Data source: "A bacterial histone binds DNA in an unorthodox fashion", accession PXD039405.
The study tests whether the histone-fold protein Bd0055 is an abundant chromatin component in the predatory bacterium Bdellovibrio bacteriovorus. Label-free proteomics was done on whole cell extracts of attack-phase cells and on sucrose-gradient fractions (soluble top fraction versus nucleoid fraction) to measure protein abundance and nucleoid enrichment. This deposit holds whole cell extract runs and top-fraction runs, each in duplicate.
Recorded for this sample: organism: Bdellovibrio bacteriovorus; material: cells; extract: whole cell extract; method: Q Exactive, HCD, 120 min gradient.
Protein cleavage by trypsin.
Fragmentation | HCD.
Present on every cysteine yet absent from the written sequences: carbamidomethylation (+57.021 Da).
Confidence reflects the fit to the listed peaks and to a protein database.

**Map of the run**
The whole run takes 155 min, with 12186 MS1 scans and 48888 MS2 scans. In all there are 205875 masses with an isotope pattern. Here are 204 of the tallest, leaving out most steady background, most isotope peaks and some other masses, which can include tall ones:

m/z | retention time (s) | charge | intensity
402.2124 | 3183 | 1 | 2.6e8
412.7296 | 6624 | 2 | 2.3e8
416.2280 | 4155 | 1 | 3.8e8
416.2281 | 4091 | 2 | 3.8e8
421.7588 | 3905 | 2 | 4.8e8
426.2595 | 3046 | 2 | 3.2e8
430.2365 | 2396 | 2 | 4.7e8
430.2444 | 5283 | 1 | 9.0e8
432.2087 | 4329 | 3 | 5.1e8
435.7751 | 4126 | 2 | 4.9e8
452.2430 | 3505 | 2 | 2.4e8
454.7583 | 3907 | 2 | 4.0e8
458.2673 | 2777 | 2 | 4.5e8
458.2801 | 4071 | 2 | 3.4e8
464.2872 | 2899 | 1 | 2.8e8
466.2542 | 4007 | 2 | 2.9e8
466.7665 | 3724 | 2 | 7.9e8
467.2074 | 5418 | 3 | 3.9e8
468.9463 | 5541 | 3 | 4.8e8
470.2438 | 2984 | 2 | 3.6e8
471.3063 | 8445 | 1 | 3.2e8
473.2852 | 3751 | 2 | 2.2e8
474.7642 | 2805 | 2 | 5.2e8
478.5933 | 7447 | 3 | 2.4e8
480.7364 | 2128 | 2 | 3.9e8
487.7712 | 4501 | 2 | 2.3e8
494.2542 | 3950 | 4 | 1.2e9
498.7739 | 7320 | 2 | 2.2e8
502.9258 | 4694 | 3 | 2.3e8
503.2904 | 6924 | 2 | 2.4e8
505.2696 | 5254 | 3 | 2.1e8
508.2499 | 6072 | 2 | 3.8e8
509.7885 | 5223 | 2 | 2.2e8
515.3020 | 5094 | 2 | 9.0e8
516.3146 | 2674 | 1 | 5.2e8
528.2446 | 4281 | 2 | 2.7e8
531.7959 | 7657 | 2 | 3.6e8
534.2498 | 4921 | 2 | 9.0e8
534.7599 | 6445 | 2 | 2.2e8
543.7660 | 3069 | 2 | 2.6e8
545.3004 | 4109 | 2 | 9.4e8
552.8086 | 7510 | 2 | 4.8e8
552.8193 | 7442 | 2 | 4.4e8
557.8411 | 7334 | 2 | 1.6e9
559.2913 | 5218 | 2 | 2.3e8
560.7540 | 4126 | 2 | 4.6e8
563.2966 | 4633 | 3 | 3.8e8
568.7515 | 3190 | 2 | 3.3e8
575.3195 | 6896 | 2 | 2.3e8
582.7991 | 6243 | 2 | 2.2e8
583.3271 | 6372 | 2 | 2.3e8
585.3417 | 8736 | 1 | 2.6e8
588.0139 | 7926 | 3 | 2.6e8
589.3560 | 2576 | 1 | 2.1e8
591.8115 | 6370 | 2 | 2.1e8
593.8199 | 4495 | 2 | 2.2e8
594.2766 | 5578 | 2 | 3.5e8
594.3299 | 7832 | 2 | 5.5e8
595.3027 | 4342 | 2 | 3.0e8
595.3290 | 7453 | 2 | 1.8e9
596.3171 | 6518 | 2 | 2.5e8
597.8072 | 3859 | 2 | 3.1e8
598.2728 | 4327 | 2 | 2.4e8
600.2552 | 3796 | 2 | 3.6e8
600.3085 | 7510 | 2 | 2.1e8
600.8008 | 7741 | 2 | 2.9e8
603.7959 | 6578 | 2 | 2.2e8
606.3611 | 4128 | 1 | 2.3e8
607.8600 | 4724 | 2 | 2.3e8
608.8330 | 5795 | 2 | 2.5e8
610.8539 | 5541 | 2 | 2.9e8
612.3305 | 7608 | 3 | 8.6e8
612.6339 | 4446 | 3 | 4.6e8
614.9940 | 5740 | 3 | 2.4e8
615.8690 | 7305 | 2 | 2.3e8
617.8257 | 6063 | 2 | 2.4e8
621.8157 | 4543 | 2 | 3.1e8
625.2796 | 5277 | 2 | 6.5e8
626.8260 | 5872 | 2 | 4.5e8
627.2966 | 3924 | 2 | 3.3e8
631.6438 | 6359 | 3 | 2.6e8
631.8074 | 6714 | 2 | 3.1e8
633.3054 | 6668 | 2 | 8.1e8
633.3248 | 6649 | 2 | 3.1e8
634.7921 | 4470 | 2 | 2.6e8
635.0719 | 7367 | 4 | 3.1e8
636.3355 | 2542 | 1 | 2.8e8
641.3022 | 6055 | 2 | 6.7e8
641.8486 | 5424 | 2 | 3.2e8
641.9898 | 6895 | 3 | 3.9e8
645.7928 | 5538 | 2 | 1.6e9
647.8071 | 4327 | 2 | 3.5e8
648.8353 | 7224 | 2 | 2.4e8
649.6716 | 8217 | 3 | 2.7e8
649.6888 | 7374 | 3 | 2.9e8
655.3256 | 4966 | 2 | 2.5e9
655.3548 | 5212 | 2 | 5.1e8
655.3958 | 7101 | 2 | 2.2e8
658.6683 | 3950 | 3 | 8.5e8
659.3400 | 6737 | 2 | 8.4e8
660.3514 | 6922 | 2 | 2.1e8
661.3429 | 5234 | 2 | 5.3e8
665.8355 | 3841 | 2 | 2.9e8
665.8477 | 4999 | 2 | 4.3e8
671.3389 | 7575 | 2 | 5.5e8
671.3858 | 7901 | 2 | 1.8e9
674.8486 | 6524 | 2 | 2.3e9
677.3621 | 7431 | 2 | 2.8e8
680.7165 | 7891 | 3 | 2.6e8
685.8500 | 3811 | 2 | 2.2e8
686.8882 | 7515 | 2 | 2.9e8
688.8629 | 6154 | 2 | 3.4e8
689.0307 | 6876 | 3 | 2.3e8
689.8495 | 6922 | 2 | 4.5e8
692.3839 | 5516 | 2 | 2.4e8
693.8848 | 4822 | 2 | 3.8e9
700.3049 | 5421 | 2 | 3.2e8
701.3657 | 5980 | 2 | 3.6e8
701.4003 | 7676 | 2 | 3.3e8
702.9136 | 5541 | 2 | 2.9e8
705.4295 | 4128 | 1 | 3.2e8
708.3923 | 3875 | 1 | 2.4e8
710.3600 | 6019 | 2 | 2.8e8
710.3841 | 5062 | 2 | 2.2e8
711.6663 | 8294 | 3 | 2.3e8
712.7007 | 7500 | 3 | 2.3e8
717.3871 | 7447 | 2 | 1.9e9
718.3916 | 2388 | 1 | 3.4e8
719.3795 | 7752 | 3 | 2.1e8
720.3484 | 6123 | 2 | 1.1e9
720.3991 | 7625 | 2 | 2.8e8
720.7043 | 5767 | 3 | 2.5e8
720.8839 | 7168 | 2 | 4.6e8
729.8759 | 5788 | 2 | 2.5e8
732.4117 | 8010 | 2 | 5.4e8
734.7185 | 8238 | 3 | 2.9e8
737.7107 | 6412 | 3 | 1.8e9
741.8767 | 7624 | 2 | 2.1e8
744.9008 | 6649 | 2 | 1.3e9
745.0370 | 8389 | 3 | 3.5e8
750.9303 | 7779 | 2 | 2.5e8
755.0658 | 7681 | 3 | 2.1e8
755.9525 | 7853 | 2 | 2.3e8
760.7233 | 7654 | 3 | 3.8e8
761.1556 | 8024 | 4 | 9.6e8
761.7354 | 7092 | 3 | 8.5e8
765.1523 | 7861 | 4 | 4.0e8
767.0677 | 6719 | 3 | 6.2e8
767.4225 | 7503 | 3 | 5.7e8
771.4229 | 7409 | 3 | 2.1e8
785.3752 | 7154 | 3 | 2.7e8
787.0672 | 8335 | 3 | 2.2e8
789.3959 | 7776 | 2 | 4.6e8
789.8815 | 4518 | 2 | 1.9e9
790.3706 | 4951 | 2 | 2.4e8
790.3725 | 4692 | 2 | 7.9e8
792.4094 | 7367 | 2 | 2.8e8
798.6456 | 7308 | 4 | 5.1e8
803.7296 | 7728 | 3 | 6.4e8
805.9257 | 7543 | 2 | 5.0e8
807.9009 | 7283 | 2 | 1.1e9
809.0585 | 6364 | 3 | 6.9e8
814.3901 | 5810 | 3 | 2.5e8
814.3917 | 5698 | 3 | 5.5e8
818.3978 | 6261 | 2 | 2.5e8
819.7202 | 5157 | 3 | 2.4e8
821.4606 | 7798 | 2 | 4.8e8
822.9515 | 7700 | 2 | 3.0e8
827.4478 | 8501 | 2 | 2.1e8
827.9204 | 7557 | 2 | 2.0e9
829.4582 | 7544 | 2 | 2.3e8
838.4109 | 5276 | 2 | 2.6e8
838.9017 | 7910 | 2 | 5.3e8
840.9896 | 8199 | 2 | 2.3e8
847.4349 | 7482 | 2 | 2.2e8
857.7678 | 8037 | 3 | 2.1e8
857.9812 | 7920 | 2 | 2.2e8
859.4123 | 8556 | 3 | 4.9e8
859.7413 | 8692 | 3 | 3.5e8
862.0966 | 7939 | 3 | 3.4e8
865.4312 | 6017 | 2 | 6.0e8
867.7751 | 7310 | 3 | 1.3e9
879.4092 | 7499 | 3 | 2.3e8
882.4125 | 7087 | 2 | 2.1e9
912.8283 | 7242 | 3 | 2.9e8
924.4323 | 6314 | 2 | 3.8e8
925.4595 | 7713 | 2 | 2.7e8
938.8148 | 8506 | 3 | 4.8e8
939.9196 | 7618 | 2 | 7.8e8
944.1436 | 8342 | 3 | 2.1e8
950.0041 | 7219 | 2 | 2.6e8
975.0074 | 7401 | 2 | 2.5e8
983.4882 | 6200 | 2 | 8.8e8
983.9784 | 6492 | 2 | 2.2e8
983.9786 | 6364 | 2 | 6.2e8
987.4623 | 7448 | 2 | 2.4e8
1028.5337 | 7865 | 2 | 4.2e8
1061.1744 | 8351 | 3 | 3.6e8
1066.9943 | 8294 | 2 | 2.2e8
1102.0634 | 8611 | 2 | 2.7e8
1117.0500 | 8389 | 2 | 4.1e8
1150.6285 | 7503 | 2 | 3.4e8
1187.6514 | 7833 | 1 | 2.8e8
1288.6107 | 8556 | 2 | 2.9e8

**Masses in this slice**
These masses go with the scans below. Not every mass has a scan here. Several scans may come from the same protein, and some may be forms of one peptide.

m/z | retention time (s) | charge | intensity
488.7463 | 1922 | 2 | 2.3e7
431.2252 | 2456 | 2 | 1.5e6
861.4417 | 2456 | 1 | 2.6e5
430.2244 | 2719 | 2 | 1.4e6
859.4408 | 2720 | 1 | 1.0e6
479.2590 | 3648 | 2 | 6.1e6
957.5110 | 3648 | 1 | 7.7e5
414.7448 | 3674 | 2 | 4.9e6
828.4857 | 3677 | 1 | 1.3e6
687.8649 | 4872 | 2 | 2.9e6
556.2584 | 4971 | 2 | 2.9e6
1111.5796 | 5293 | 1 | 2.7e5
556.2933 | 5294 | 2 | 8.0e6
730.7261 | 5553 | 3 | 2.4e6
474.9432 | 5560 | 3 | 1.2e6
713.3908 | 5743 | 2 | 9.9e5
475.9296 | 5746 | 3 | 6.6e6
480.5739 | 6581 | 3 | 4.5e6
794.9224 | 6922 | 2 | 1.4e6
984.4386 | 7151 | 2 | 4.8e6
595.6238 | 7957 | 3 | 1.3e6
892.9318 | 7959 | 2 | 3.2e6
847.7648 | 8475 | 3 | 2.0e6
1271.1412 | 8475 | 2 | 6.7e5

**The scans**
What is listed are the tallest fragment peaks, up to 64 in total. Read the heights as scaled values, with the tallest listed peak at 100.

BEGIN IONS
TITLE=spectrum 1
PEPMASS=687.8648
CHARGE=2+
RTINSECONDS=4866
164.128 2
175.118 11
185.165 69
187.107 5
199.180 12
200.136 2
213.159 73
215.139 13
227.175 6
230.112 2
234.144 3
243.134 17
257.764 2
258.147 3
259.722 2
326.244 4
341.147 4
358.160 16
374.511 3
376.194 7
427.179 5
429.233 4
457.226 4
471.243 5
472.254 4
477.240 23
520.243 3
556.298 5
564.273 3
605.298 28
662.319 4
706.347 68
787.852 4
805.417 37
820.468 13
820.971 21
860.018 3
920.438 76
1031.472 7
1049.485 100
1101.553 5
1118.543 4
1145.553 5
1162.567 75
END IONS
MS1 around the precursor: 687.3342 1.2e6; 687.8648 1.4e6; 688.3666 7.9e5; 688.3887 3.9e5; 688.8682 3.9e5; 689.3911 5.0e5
Proposed peptides:
1) VLIEDVTQTSNR (prob. 0.99)
Source protein: Sensory/regulatory protein RpfC (hik, Q6MJD1)
Ion assignments: 175.118: y1; 185.165: a2; 199.180: LI-CO internal; 213.159: b2; 215.139: IE-CO internal; 227.175: LI internal; 230.112: TQ internal; 243.134: IE internal; 326.244: b3; 358.160: IED internal; 376.194: y3; 457.226: IEDV internal; 471.243: LIED internal; 477.240: y4; 605.298: y5; 706.347: y6; 805.417: y7; 920.438: y8; 1031.472: y9-H2O; 1049.485: y9; 1162.567: y10

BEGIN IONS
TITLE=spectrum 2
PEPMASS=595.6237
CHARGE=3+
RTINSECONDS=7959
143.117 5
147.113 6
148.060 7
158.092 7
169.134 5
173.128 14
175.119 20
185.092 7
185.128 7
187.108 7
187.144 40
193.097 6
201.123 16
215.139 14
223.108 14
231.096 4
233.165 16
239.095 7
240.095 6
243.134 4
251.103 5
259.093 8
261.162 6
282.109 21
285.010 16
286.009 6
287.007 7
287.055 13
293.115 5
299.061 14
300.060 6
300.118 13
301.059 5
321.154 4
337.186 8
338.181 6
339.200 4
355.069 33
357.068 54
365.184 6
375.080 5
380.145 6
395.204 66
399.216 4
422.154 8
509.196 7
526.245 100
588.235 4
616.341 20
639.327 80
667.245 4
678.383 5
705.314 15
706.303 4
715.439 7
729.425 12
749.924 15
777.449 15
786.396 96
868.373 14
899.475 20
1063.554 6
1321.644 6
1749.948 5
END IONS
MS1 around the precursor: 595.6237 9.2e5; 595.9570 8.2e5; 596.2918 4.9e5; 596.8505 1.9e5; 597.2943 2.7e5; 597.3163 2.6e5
Proposed peptides:
1) TLSYEEYLFLMGYR (prob. 0.99)
Source protein: Putative transferase (Bd3156, Q6MIJ9)
Ion assignments: 158.092: y1-NH3; 173.128: LS-CO internal; 175.119: y1; 187.144: a2; 201.123: LS internal; 215.139: b2; 223.108: SY-CO internal; 231.096: EE-CO internal; 233.165: LF-CO internal; 251.103: SY internal; 259.093: EE internal; 261.162: LF internal; 293.115: YE internal; 321.154: y2-NH3; 338.181: y2; 380.145: SYE internal; 395.204: y3; 422.154: YEE internal; 526.245: y4; 639.327: y5; 705.314: b6-H2O; 786.396: y6; 868.373: b7-H2O; 899.475: y7

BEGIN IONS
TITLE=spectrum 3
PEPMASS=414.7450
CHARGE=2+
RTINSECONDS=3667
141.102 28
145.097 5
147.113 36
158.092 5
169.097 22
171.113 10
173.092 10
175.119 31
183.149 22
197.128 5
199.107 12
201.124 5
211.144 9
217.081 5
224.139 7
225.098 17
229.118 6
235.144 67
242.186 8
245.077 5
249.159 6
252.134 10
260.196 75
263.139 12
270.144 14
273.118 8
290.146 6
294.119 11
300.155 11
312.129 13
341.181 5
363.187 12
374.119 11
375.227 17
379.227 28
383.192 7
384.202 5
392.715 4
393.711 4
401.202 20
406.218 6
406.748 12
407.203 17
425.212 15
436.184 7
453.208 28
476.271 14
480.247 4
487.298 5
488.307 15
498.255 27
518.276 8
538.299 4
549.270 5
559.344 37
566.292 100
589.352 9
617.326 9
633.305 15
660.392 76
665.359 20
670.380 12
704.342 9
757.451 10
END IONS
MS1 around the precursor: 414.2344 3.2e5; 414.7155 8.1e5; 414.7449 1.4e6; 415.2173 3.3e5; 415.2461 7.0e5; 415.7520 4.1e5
Proposed peptides:
1) APTAIDLK (prob. 0.99)
Source protein: Putative transferase (Bd3156, Q6MIJ9)
Ion assignments: 141.102: a2; 147.113: y1; 169.097: b2; 242.186: y2-H2O; 252.134: b3-H2O; 260.196: y2; 270.144: b3; 300.155: AID internal; 341.181: b4; 375.227: y3; 379.227: y7(2+); 401.202: TAID internal; 488.307: y4; 498.255: PTAID internal; 559.344: y5; 660.392: y6; 757.451: y7

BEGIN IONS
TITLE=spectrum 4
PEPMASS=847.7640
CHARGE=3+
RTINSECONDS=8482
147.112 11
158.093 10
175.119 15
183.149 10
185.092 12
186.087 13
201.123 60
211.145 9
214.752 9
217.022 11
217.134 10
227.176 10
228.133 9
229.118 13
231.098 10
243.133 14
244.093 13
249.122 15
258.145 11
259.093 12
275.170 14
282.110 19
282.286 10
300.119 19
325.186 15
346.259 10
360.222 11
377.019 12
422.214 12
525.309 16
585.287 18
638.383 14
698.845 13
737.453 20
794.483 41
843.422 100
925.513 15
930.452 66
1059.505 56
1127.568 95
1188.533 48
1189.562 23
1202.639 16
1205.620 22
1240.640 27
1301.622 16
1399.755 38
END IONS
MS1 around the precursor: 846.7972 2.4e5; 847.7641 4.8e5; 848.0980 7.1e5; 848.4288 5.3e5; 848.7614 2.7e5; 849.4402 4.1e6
Proposed peptides:
1) TPLNVIVGMSDLLEESPLNEDQK (prob. 0.98)
Source protein: Sensory/regulatory protein RpfC (hik, Q6MJD1)
Ion assignments: 147.112: y1; 183.149: PL-CO internal; 185.092: SP internal; 201.123: DL-CO internal; 211.145: PL internal; 227.176: LL internal; 228.133: LN internal; 229.118: DL internal; 231.098: EE-CO internal; 243.133: LE internal; 244.093: NE internal; 258.145: y2-NH3; 259.093: EE internal; 275.170: y2; 325.186: PLN internal; 422.214: y7(2+); 525.309: b5; 638.383: b6; 698.845: y12-H2O(2+); 737.453: b7; 794.483: b8; 843.422: y7; 925.513: b9; 930.452: y8; 1059.505: y9; 1127.568: b11; 1188.533: y10; 1240.640: b12; 1301.622: y11

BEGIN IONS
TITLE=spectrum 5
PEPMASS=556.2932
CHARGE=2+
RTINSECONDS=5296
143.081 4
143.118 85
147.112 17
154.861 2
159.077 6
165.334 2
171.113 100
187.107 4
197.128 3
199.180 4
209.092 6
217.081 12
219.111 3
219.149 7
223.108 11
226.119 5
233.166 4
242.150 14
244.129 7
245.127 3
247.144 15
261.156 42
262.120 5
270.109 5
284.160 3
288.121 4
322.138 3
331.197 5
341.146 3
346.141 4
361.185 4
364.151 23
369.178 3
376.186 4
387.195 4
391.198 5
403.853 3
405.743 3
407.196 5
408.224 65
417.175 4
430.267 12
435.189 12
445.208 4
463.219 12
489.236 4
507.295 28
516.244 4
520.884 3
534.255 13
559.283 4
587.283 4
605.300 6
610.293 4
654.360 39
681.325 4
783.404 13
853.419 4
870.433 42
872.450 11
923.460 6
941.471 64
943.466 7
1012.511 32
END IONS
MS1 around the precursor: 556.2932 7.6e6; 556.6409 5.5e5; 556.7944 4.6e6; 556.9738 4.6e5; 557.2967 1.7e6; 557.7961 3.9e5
Proposed peptides:
1) VAASEFVFNK (prob. 0.99)
Source protein: Putative transferase (Bd3156, Q6MIJ9)
Ion assignments: 143.081: AA internal; 143.118: a2; 147.112: y1; 159.077: AS internal; 171.113: b2; 217.081: SE internal; 219.149: FV-CO internal; 242.150: b3; 244.129: y2-NH3; 247.144: FV internal; 261.156: y2; 262.120: FN internal; 270.109: ASE-H2O internal; 288.121: ASE internal; 346.141: SEF-H2O internal; 361.185: VFN internal; 364.151: SEF internal; 376.186: EFV internal; 391.198: y3-NH3; 408.224: y3; 435.189: ASEF internal; 463.219: SEFV internal; 507.295: y4; 587.283: b6-H2O; 605.300: b6; 654.360: y5; 783.404: y6; 853.419: y7-NH3; 870.433: y7; 923.460: y8-H2O; 941.471: y8; 1012.511: y9

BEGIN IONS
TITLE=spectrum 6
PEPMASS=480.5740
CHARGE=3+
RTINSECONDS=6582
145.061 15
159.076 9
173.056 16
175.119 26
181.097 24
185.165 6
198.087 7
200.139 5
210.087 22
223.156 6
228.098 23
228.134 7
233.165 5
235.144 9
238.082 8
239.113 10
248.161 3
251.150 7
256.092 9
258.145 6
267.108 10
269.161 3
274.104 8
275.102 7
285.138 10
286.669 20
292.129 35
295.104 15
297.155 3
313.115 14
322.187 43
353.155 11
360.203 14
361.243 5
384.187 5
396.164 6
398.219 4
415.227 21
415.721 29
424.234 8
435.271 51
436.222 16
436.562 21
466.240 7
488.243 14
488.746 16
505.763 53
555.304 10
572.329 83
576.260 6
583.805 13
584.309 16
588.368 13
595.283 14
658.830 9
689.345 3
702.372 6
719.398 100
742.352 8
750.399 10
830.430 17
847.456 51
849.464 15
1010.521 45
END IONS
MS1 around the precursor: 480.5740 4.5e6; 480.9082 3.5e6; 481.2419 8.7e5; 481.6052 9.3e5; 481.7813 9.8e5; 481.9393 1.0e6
Proposed peptides:
1) DGTGVYQFHIFR (prob. 0.99)
Source protein: Putative transferase (Bd3156, Q6MIJ9)
Ion assignments: 145.061: a2; 159.076: GT internal; 173.056: b2; 175.119: y1; 223.156: HI-CO internal; 251.150: HI internal; 256.092: b3-H2O; 258.145: TGV internal; 274.104: b3; 286.669: y4(2+); 292.129: YQ internal; 313.115: b4-H2O; 322.187: y2; 360.203: y5(2+); 398.219: FHI internal; 415.721: y6-NH3(2+); 424.234: y6(2+); 435.271: y3; 505.763: y7(2+); 572.329: y4; 576.260: YQFH internal; 583.805: y9(2+); 584.309: y9(2+) 13C; 702.372: y5-NH3; 719.398: y5; 830.430: y6-NH3; 847.456: y6; 1010.521: y7

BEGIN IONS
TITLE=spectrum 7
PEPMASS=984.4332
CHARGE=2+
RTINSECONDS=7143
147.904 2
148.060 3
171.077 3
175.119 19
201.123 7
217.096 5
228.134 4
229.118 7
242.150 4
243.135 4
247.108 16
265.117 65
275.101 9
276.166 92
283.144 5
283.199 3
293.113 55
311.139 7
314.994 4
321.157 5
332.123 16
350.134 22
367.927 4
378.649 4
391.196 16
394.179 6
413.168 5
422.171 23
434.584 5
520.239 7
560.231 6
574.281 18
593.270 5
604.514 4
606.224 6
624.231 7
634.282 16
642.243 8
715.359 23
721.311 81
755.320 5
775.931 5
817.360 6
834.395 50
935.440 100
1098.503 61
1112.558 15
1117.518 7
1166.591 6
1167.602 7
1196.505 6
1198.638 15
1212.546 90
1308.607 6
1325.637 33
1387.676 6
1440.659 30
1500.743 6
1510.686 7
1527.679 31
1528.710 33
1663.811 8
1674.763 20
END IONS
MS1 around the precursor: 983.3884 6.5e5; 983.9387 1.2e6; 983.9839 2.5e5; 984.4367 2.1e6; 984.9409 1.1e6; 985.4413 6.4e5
Proposed peptides:
1) EYFSDLNYTLSNEDTR as its M+1 isotope (prob. 0.90)
Source protein: Putative transferase (Bd3156, Q6MIJ9)
Ion assignments: 175.119: y1; 201.123: LS internal; 228.134: LN internal; 229.118: DL internal; 265.117: a2; 275.101: b2-H2O; 276.166: y2; 283.144: YF-CO internal; 293.113: b2; 311.139: YF internal; 332.123: FSD-H2O internal; 350.134: FSD internal; 391.196: y3; 422.171: b3-H2O; 520.239: y4; 624.231: b5-H2O; 634.282: y5; 642.243: b5; 721.311: y6; 755.320: b6; 817.360: y7-NH3; 834.395: y7; 935.440: y8; 1098.503: y9; 1212.546: y10; 1308.607: y11-NH3; 1325.637: y11; 1440.659: y12; 1510.686: y13-NH3; 1527.679: y13; 1674.763: y14

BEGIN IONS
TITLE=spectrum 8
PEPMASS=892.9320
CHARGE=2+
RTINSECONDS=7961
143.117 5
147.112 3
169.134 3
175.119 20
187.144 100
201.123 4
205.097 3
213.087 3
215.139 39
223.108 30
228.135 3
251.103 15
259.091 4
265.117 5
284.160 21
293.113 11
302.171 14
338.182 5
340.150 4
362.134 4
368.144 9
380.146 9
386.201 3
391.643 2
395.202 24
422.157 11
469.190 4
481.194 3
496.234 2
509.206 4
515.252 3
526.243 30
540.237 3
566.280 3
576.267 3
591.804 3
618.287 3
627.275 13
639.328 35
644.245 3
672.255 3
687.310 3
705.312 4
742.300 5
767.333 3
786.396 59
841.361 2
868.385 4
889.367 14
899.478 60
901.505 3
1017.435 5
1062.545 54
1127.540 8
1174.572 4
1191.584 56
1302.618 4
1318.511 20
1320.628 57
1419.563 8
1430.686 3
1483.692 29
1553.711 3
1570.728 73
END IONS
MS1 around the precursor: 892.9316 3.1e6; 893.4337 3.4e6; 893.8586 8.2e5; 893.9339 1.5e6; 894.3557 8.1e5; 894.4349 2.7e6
The same neutral mass as scan 2, in a different charge state and at about the same time. Shared peaks include that scan's b2, y1, y2, y3, y4, y5, y6 and y7.
Proposed peptides:
1) TLSYEEYLFLMGYR (prob. 0.99)
Source protein: Putative transferase (Bd3156, Q6MIJ9)
Ion assignments: 175.119: y1; 187.144: a2; 201.123: LS internal; 215.139: b2; 223.108: SY-CO internal; 251.103: SY internal; 259.091: EE internal; 265.117: YE-CO internal; 284.160: b3-H2O; 293.113: YE internal; 302.171: b3; 338.182: y2; 362.134: SYE-H2O internal; 380.146: SYE internal; 395.202: y3; 422.157: YEE internal; 526.243: y4; 576.267: b5-H2O; 639.328: y5; 705.312: b6-H2O; 786.396: y6; 899.478: y7; 1062.545: y8; 1191.584: y9; 1302.618: y10-H2O; 1320.628: y10; 1483.692: y11; 1570.728: y12

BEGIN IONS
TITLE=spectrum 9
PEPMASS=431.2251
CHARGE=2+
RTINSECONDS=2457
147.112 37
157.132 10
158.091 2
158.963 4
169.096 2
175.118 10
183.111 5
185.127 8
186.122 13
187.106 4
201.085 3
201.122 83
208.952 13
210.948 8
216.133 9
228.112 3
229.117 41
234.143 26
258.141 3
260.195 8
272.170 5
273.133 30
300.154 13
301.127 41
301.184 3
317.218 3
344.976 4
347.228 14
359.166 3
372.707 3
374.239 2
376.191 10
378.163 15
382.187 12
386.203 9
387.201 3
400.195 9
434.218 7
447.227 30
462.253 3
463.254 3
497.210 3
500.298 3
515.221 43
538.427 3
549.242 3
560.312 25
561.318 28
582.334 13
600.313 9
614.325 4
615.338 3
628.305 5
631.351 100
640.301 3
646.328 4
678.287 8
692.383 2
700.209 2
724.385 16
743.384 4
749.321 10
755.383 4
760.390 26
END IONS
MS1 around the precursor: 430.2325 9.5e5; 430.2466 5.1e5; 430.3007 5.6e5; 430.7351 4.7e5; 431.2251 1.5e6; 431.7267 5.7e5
Proposed peptides:
1) HYVDISK (prob. 0.99)
Source protein: Sensory/regulatory protein RpfC (hik, Q6MJD1)
Ion assignments: 147.112: y1; 216.133: y2-H2O; 234.143: y2; 273.133: a2; 301.127: b2; 347.228: y3; 378.163: YVD internal; 382.187: b3-H2O; 400.195: b3; 462.253: y4; 497.210: b4-H2O; 515.221: b4; 561.318: y5; 600.313: a5; 628.305: b5; 724.385: y6
Probable co-eluting peptide: VEALANSR, charge 2, m/z 430.23; its peaks: 175.118: y1; 229.117: b2; 300.154: b3; 376.191: y3; 447.227: y4; 560.312: y5; 631.351: y6; 760.390: y7

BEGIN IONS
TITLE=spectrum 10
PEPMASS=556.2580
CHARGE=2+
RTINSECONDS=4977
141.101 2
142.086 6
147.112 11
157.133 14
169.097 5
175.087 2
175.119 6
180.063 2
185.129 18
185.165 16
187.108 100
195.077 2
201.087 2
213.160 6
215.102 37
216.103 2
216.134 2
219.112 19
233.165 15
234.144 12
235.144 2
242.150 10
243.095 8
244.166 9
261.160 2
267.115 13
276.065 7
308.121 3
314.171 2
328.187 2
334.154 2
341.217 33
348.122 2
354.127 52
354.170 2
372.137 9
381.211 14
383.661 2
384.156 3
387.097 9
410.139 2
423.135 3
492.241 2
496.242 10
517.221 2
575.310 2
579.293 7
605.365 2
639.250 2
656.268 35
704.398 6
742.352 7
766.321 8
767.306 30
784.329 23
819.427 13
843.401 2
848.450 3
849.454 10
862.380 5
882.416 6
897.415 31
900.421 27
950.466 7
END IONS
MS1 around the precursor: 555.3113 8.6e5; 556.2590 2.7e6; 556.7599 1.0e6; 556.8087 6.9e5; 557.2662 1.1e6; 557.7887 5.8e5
Proposed peptides:
1) DVLQCDFSK (prob. 0.99)
Source protein: Putative transferase (Bd3156, Q6MIJ9)
Ion assignments: 147.112: y1; 185.165: VL-CO internal; 187.108: a2; 213.160: VL internal; 215.102: b2; 216.134: y2-H2O; 234.144: y2; 242.150: LQ internal; 276.065: CD internal; 328.187: b3; 341.217: VLQ internal; 381.211: y3; 383.661: y6-H2O(2+); 384.156: y6-NH3(2+); 423.135: CDF internal; 496.242: y4; 639.250: y5-NH3; 656.268: y5; 766.321: y6-H2O; 767.306: y6-NH3; 784.329: y6; 897.415: y7

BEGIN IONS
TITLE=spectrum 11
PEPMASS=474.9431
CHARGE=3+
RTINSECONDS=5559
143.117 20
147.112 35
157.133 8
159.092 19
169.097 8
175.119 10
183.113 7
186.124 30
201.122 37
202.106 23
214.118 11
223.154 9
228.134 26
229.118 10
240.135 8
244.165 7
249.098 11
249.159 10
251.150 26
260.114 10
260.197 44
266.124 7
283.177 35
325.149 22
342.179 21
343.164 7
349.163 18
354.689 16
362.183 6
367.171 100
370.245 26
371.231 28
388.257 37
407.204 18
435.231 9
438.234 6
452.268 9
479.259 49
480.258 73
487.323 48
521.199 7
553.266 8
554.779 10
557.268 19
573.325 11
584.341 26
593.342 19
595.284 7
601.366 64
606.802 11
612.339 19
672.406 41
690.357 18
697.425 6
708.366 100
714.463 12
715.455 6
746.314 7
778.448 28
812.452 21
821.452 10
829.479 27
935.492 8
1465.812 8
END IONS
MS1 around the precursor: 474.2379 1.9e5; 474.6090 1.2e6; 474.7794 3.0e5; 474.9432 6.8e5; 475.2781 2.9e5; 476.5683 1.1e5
Proposed peptides:
1) TQHLIDLNVQLK as its M+1 isotope (prob. 0.99)
Source protein: Sensory/regulatory protein RpfC (hik, Q6MJD1)
Ion assignments: 147.112: y1; 186.124: NV-CO internal; 201.122: ID-CO internal; 214.118: NV internal; 223.154: HL-CO internal; 228.134: LN internal; 229.118: ID internal; 244.165: y4(2+); 251.150: HL internal; 260.197: y2; 266.124: QH internal; 342.179: NVQ internal; 343.164: DLN internal; 349.163: b3-H2O; 354.689: b6(2+); 367.171: b3; 370.245: y3-H2O; 371.231: y3-NH3; 388.257: y3; 479.259: HLID internal; 480.258: b4; 487.323: y4; 584.341: y5-NH3; 593.342: b5; 601.366: y5; 690.357: b6-H2O; 697.425: y6-NH3; 708.366: b6; 714.463: y6; 812.452: y7-NH3; 821.452: b7; 829.479: y7; 935.492: b8

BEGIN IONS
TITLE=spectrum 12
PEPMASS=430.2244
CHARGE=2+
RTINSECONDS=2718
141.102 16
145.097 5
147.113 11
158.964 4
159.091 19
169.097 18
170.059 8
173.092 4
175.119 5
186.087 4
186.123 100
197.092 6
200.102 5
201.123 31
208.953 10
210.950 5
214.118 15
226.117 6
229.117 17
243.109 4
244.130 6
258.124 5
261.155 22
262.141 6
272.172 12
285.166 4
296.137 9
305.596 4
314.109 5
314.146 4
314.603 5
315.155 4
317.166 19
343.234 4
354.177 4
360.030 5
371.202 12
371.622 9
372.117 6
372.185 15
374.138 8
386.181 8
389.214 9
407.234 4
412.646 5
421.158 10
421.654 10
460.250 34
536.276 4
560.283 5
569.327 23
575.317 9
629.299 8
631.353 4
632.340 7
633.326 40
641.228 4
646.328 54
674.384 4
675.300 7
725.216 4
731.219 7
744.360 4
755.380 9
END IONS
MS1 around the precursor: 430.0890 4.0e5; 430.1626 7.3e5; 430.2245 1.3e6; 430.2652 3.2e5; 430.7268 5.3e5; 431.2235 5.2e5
Proposed peptides:
1) NVWAQNK (prob. 0.99)
Source protein: Putative transferase (Bd3156, Q6MIJ9)
Ion assignments: 147.113: y1; 159.091: Imm-W; 186.123: a2; 197.092: b2-NH3; 200.102: AQ internal; 214.118: b2; 243.109: QN internal; 244.130: y2-NH3; 258.124: WA internal; 261.155: y2; 314.146: AQN internal; 315.155: y5-NH3(2+); 371.202: y3-H2O; 372.185: y3-NH3; 386.181: WAQ internal; 389.214: y3; 460.250: y4; 629.299: y5-NH3; 646.328: y5

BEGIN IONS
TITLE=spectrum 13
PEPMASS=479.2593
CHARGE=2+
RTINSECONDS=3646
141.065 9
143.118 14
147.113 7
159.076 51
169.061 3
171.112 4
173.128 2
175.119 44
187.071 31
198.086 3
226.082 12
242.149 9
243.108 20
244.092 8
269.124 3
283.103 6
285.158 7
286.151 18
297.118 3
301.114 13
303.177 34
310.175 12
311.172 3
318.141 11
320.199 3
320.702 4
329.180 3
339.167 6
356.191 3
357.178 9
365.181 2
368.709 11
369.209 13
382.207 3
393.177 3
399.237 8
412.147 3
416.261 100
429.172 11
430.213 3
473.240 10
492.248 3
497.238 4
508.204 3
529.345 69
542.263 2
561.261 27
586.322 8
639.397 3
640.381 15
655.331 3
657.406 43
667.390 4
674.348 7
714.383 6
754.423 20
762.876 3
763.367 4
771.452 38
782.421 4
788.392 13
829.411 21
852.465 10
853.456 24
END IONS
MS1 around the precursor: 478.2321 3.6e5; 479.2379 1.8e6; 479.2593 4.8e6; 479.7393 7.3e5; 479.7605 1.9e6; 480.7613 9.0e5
Proposed peptides:
1) DANQILQR (prob. 0.99)
Source protein: Putative transferase (Bd3156, Q6MIJ9)
Ion assignments: 159.076: a2; 169.061: b2-H2O; 175.119: y1; 187.071: b2; 242.149: QI internal; 243.108: NQ internal; 283.103: b3-H2O; 286.151: y2-NH3; 301.114: b3; 303.177: y2; 356.191: NQI internal; 399.237: y3-NH3; 412.147: b4-NH3; 416.261: y3; 429.172: b4; 529.345: y4; 640.381: y5-NH3; 657.406: y5; 754.423: y6-NH3; 771.452: y6
Probable co-eluting peptide: GADGALYYK, charge 2, m/z 479.24; its peaks: 147.113: y1; 244.092: b3; 310.175: y2; 473.240: y3; 586.322: y4; 714.383: y6; 829.411: y7

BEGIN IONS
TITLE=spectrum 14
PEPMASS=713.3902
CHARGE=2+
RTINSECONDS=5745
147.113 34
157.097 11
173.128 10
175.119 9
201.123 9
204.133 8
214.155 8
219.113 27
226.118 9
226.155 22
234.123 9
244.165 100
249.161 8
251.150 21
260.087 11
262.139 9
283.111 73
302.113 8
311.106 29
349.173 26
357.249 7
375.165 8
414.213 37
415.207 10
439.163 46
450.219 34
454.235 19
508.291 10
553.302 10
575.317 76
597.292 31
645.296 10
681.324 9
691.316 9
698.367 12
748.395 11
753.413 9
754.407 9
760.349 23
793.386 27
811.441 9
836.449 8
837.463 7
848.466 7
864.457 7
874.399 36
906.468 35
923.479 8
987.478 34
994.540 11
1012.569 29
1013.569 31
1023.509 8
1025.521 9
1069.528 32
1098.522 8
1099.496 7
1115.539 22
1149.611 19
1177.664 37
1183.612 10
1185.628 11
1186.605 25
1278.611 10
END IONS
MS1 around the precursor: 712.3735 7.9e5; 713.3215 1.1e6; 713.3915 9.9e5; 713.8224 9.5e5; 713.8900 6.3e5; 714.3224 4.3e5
Proposed peptides:
1) YLHGNLLEELPK (prob. 0.99)
Source protein: Putative transferase (Bd3156, Q6MIJ9)
Ion assignments: 147.113: y1; 226.155: y2-H2O; 244.165: y2; 249.161: a2; 357.249: y3; 414.213: b3; 575.317: y10(2+); 698.367: b6; 811.441: b7; 1012.569: y9; 1013.569: y9 13C; 1069.528: b9; 1149.611: y10
Probable co-eluting peptide: M(+15.99)YQINYFTSDK, charge 2, m/z 713.32; its peaks: 262.139: y2; 311.106: b2; 349.173: y3; 439.163: b3; 450.219: y4; 760.349: y6; 874.399: y7; 987.478: y8; 1115.539: y9

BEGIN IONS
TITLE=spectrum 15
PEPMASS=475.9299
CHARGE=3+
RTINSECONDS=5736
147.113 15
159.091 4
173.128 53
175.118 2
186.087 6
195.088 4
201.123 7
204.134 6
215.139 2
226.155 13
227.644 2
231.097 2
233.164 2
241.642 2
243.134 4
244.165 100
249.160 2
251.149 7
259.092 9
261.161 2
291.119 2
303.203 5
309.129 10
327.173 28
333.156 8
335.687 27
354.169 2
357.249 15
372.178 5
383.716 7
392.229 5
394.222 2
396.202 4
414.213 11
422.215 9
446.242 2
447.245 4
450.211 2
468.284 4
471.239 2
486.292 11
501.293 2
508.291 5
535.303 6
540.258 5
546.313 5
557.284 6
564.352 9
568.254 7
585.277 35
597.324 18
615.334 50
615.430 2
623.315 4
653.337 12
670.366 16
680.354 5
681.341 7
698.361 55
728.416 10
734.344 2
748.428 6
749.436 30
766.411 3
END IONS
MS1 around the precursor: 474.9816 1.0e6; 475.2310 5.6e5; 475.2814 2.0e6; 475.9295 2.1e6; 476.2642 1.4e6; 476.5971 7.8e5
Same neutral mass as scan 14, in a different charge state and at about the same time. Recurring here: scan 14's b3, b6, y1, y2 and y3.
Proposed peptides:
1) YLHGNLLEELPK (prob. 0.99)
Source protein: Putative transferase (Bd3156, Q6MIJ9)
Ion assignments: 147.113: y1; 195.088: HG internal; 215.139: LE-CO internal; 226.155: y2-H2O; 231.097: EE-CO internal; 243.134: LE internal; 244.165: y2; 249.160: a2; 251.149: LH internal; 259.092: EE internal; 309.129: HGN internal; 357.249: y3; 372.178: LEE internal; 396.202: b3-H2O; 414.213: b3; 422.215: LHGN internal; 468.284: y4-H2O; 471.239: b4; 486.292: y4; 557.284: a5; 568.254: b5-NH3; 585.277: b5; 597.324: y5-H2O; 615.334: y5; 670.366: a6; 680.354: b6-H2O; 681.341: b6-NH3; 698.361: b6; 728.416: y6

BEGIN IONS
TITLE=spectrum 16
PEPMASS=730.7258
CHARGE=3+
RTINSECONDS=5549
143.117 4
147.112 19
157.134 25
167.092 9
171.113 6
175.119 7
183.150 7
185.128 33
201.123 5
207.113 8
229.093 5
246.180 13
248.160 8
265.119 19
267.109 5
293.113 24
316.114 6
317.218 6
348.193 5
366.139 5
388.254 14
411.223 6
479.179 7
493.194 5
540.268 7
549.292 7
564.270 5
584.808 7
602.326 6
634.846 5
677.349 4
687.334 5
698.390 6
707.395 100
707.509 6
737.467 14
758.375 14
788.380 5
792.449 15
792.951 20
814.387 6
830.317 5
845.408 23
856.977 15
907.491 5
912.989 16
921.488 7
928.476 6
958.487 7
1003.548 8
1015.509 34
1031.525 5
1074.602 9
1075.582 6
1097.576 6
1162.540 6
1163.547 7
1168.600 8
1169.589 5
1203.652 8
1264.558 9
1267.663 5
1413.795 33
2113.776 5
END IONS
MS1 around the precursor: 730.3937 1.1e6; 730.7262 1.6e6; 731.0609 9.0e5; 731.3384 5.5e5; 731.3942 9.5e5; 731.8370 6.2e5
Proposed peptides:
1) IAYEEGLPLEAHEHIVAAVK as its M+1 isotope (prob. 0.99)
Source protein: Putative transferase (Bd3156, Q6MIJ9)
Ion assignments: 143.117: GL-CO internal; 147.112: y1; 157.134: a2; 171.113: GL internal; 185.128: b2; 246.180: y2; 265.119: YE-CO internal; 267.109: HE internal; 293.113: YE internal; 316.114: EEG internal; 317.218: y3; 348.193: b3; 388.254: y4; 411.223: PLEA internal; 479.179: YEEG internal; 493.194: AYEE internal; 602.326: y11(2+); 698.390: y13-H2O(2+); 707.395: y13(2+); 737.467: y7; 758.375: b7-H2O; 792.449: y15(2+); 792.951: y15(2+) 13C; 856.977: y16(2+); 912.989: y17-NH3(2+); 921.488: y17(2+); 1074.602: y10; 1168.600: b11-H2O; 1203.652: y11; 1413.795: y13

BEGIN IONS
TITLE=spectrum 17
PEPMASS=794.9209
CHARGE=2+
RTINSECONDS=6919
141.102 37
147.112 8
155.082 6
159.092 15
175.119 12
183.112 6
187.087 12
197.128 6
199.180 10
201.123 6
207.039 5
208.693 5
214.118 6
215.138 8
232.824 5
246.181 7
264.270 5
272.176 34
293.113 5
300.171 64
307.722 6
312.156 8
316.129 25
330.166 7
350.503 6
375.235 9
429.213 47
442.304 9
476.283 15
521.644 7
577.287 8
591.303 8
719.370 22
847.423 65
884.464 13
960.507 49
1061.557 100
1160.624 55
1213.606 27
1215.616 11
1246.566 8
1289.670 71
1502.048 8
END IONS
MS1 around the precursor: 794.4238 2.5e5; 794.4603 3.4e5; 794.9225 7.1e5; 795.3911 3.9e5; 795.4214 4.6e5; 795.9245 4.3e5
Proposed peptides:
1) LWEVTIQQDTSLR (prob. 0.99)
Source protein: Sensory/regulatory protein RpfC (hik, Q6MJD1)
Ion assignments: 159.092: Imm-W; 175.119: y1; 183.112: VT-H2O internal; 197.128: TI-H2O internal; 201.123: VT internal; 215.138: TI internal; 272.176: a2; 300.171: b2; 312.156: EVT-H2O internal; 316.129: WE internal; 330.166: EVT internal; 375.235: y3; 429.213: b3; 476.283: y4; 591.303: y5; 719.370: y6; 847.423: y7; 960.507: y8; 1061.557: y9; 1160.624: y10; 1289.670: y11

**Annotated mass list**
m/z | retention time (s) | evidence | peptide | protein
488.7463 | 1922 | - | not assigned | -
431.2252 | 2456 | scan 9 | HYVDISK | hik
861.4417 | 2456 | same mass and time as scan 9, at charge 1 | HYVDISK | hik
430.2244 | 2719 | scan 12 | NVWAQNK | Putative transferase (Q6MIJ9)
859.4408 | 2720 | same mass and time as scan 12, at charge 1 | NVWAQNK | Putative transferase (Q6MIJ9)
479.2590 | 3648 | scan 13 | DANQILQR | Putative transferase (Q6MIJ9)
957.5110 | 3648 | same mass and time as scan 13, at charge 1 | DANQILQR | Putative transferase (Q6MIJ9)
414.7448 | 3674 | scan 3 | APTAIDLK | Putative transferase (Q6MIJ9)
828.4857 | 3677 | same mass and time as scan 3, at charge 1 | APTAIDLK | Putative transferase (Q6MIJ9)
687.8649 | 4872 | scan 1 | VLIEDVTQTSNR | hik
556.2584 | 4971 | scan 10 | DVLQCDFSK | Putative transferase (Q6MIJ9)
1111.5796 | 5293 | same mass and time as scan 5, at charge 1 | VAASEFVFNK | Putative transferase (Q6MIJ9)
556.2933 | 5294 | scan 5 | VAASEFVFNK | Putative transferase (Q6MIJ9)
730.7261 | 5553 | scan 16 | IAYEEGLPLEAHEHIVAAVK as its M+1 isotope | Putative transferase (Q6MIJ9)
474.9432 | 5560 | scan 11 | TQHLIDLNVQLK as its M+1 isotope | hik
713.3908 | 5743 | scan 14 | YLHGNLLEELPK | Putative transferase (Q6MIJ9)
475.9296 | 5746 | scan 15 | YLHGNLLEELPK | Putative transferase (Q6MIJ9)
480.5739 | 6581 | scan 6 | DGTGVYQFHIFR | Putative transferase (Q6MIJ9)
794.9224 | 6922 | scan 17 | LWEVTIQQDTSLR | hik
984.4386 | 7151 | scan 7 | EYFSDLNYTLSNEDTR as its M+1 isotope | Putative transferase (Q6MIJ9)
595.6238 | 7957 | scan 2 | TLSYEEYLFLMGYR | Putative transferase (Q6MIJ9)
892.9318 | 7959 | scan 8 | TLSYEEYLFLMGYR | Putative transferase (Q6MIJ9)
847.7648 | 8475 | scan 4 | TPLNVIVGMSDLLEESPLNEDQK | hik
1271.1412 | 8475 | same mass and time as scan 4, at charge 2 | TPLNVIVGMSDLLEESPLNEDQK | hik

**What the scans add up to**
- Scans 1, 4, 9, 11 and 17: 5 peptides of Sensory/regulatory protein RpfC (hik, Q6MJD1). These scans cover residues 384-395, 424-436, 479-490 and 509-538 of its 878 residues.
- Scans 2, 3, 5, 6, 7, 8, 10, 12, 13, 14, 15 and 16: 10 peptides of Putative transferase (Bd3156, Q6MIJ9). These scans cover residues 4-19, 75-88, 149-157, 186-195, 246-265, 273-284, 303-310, 329-336 and 345-363 of its 367 residues.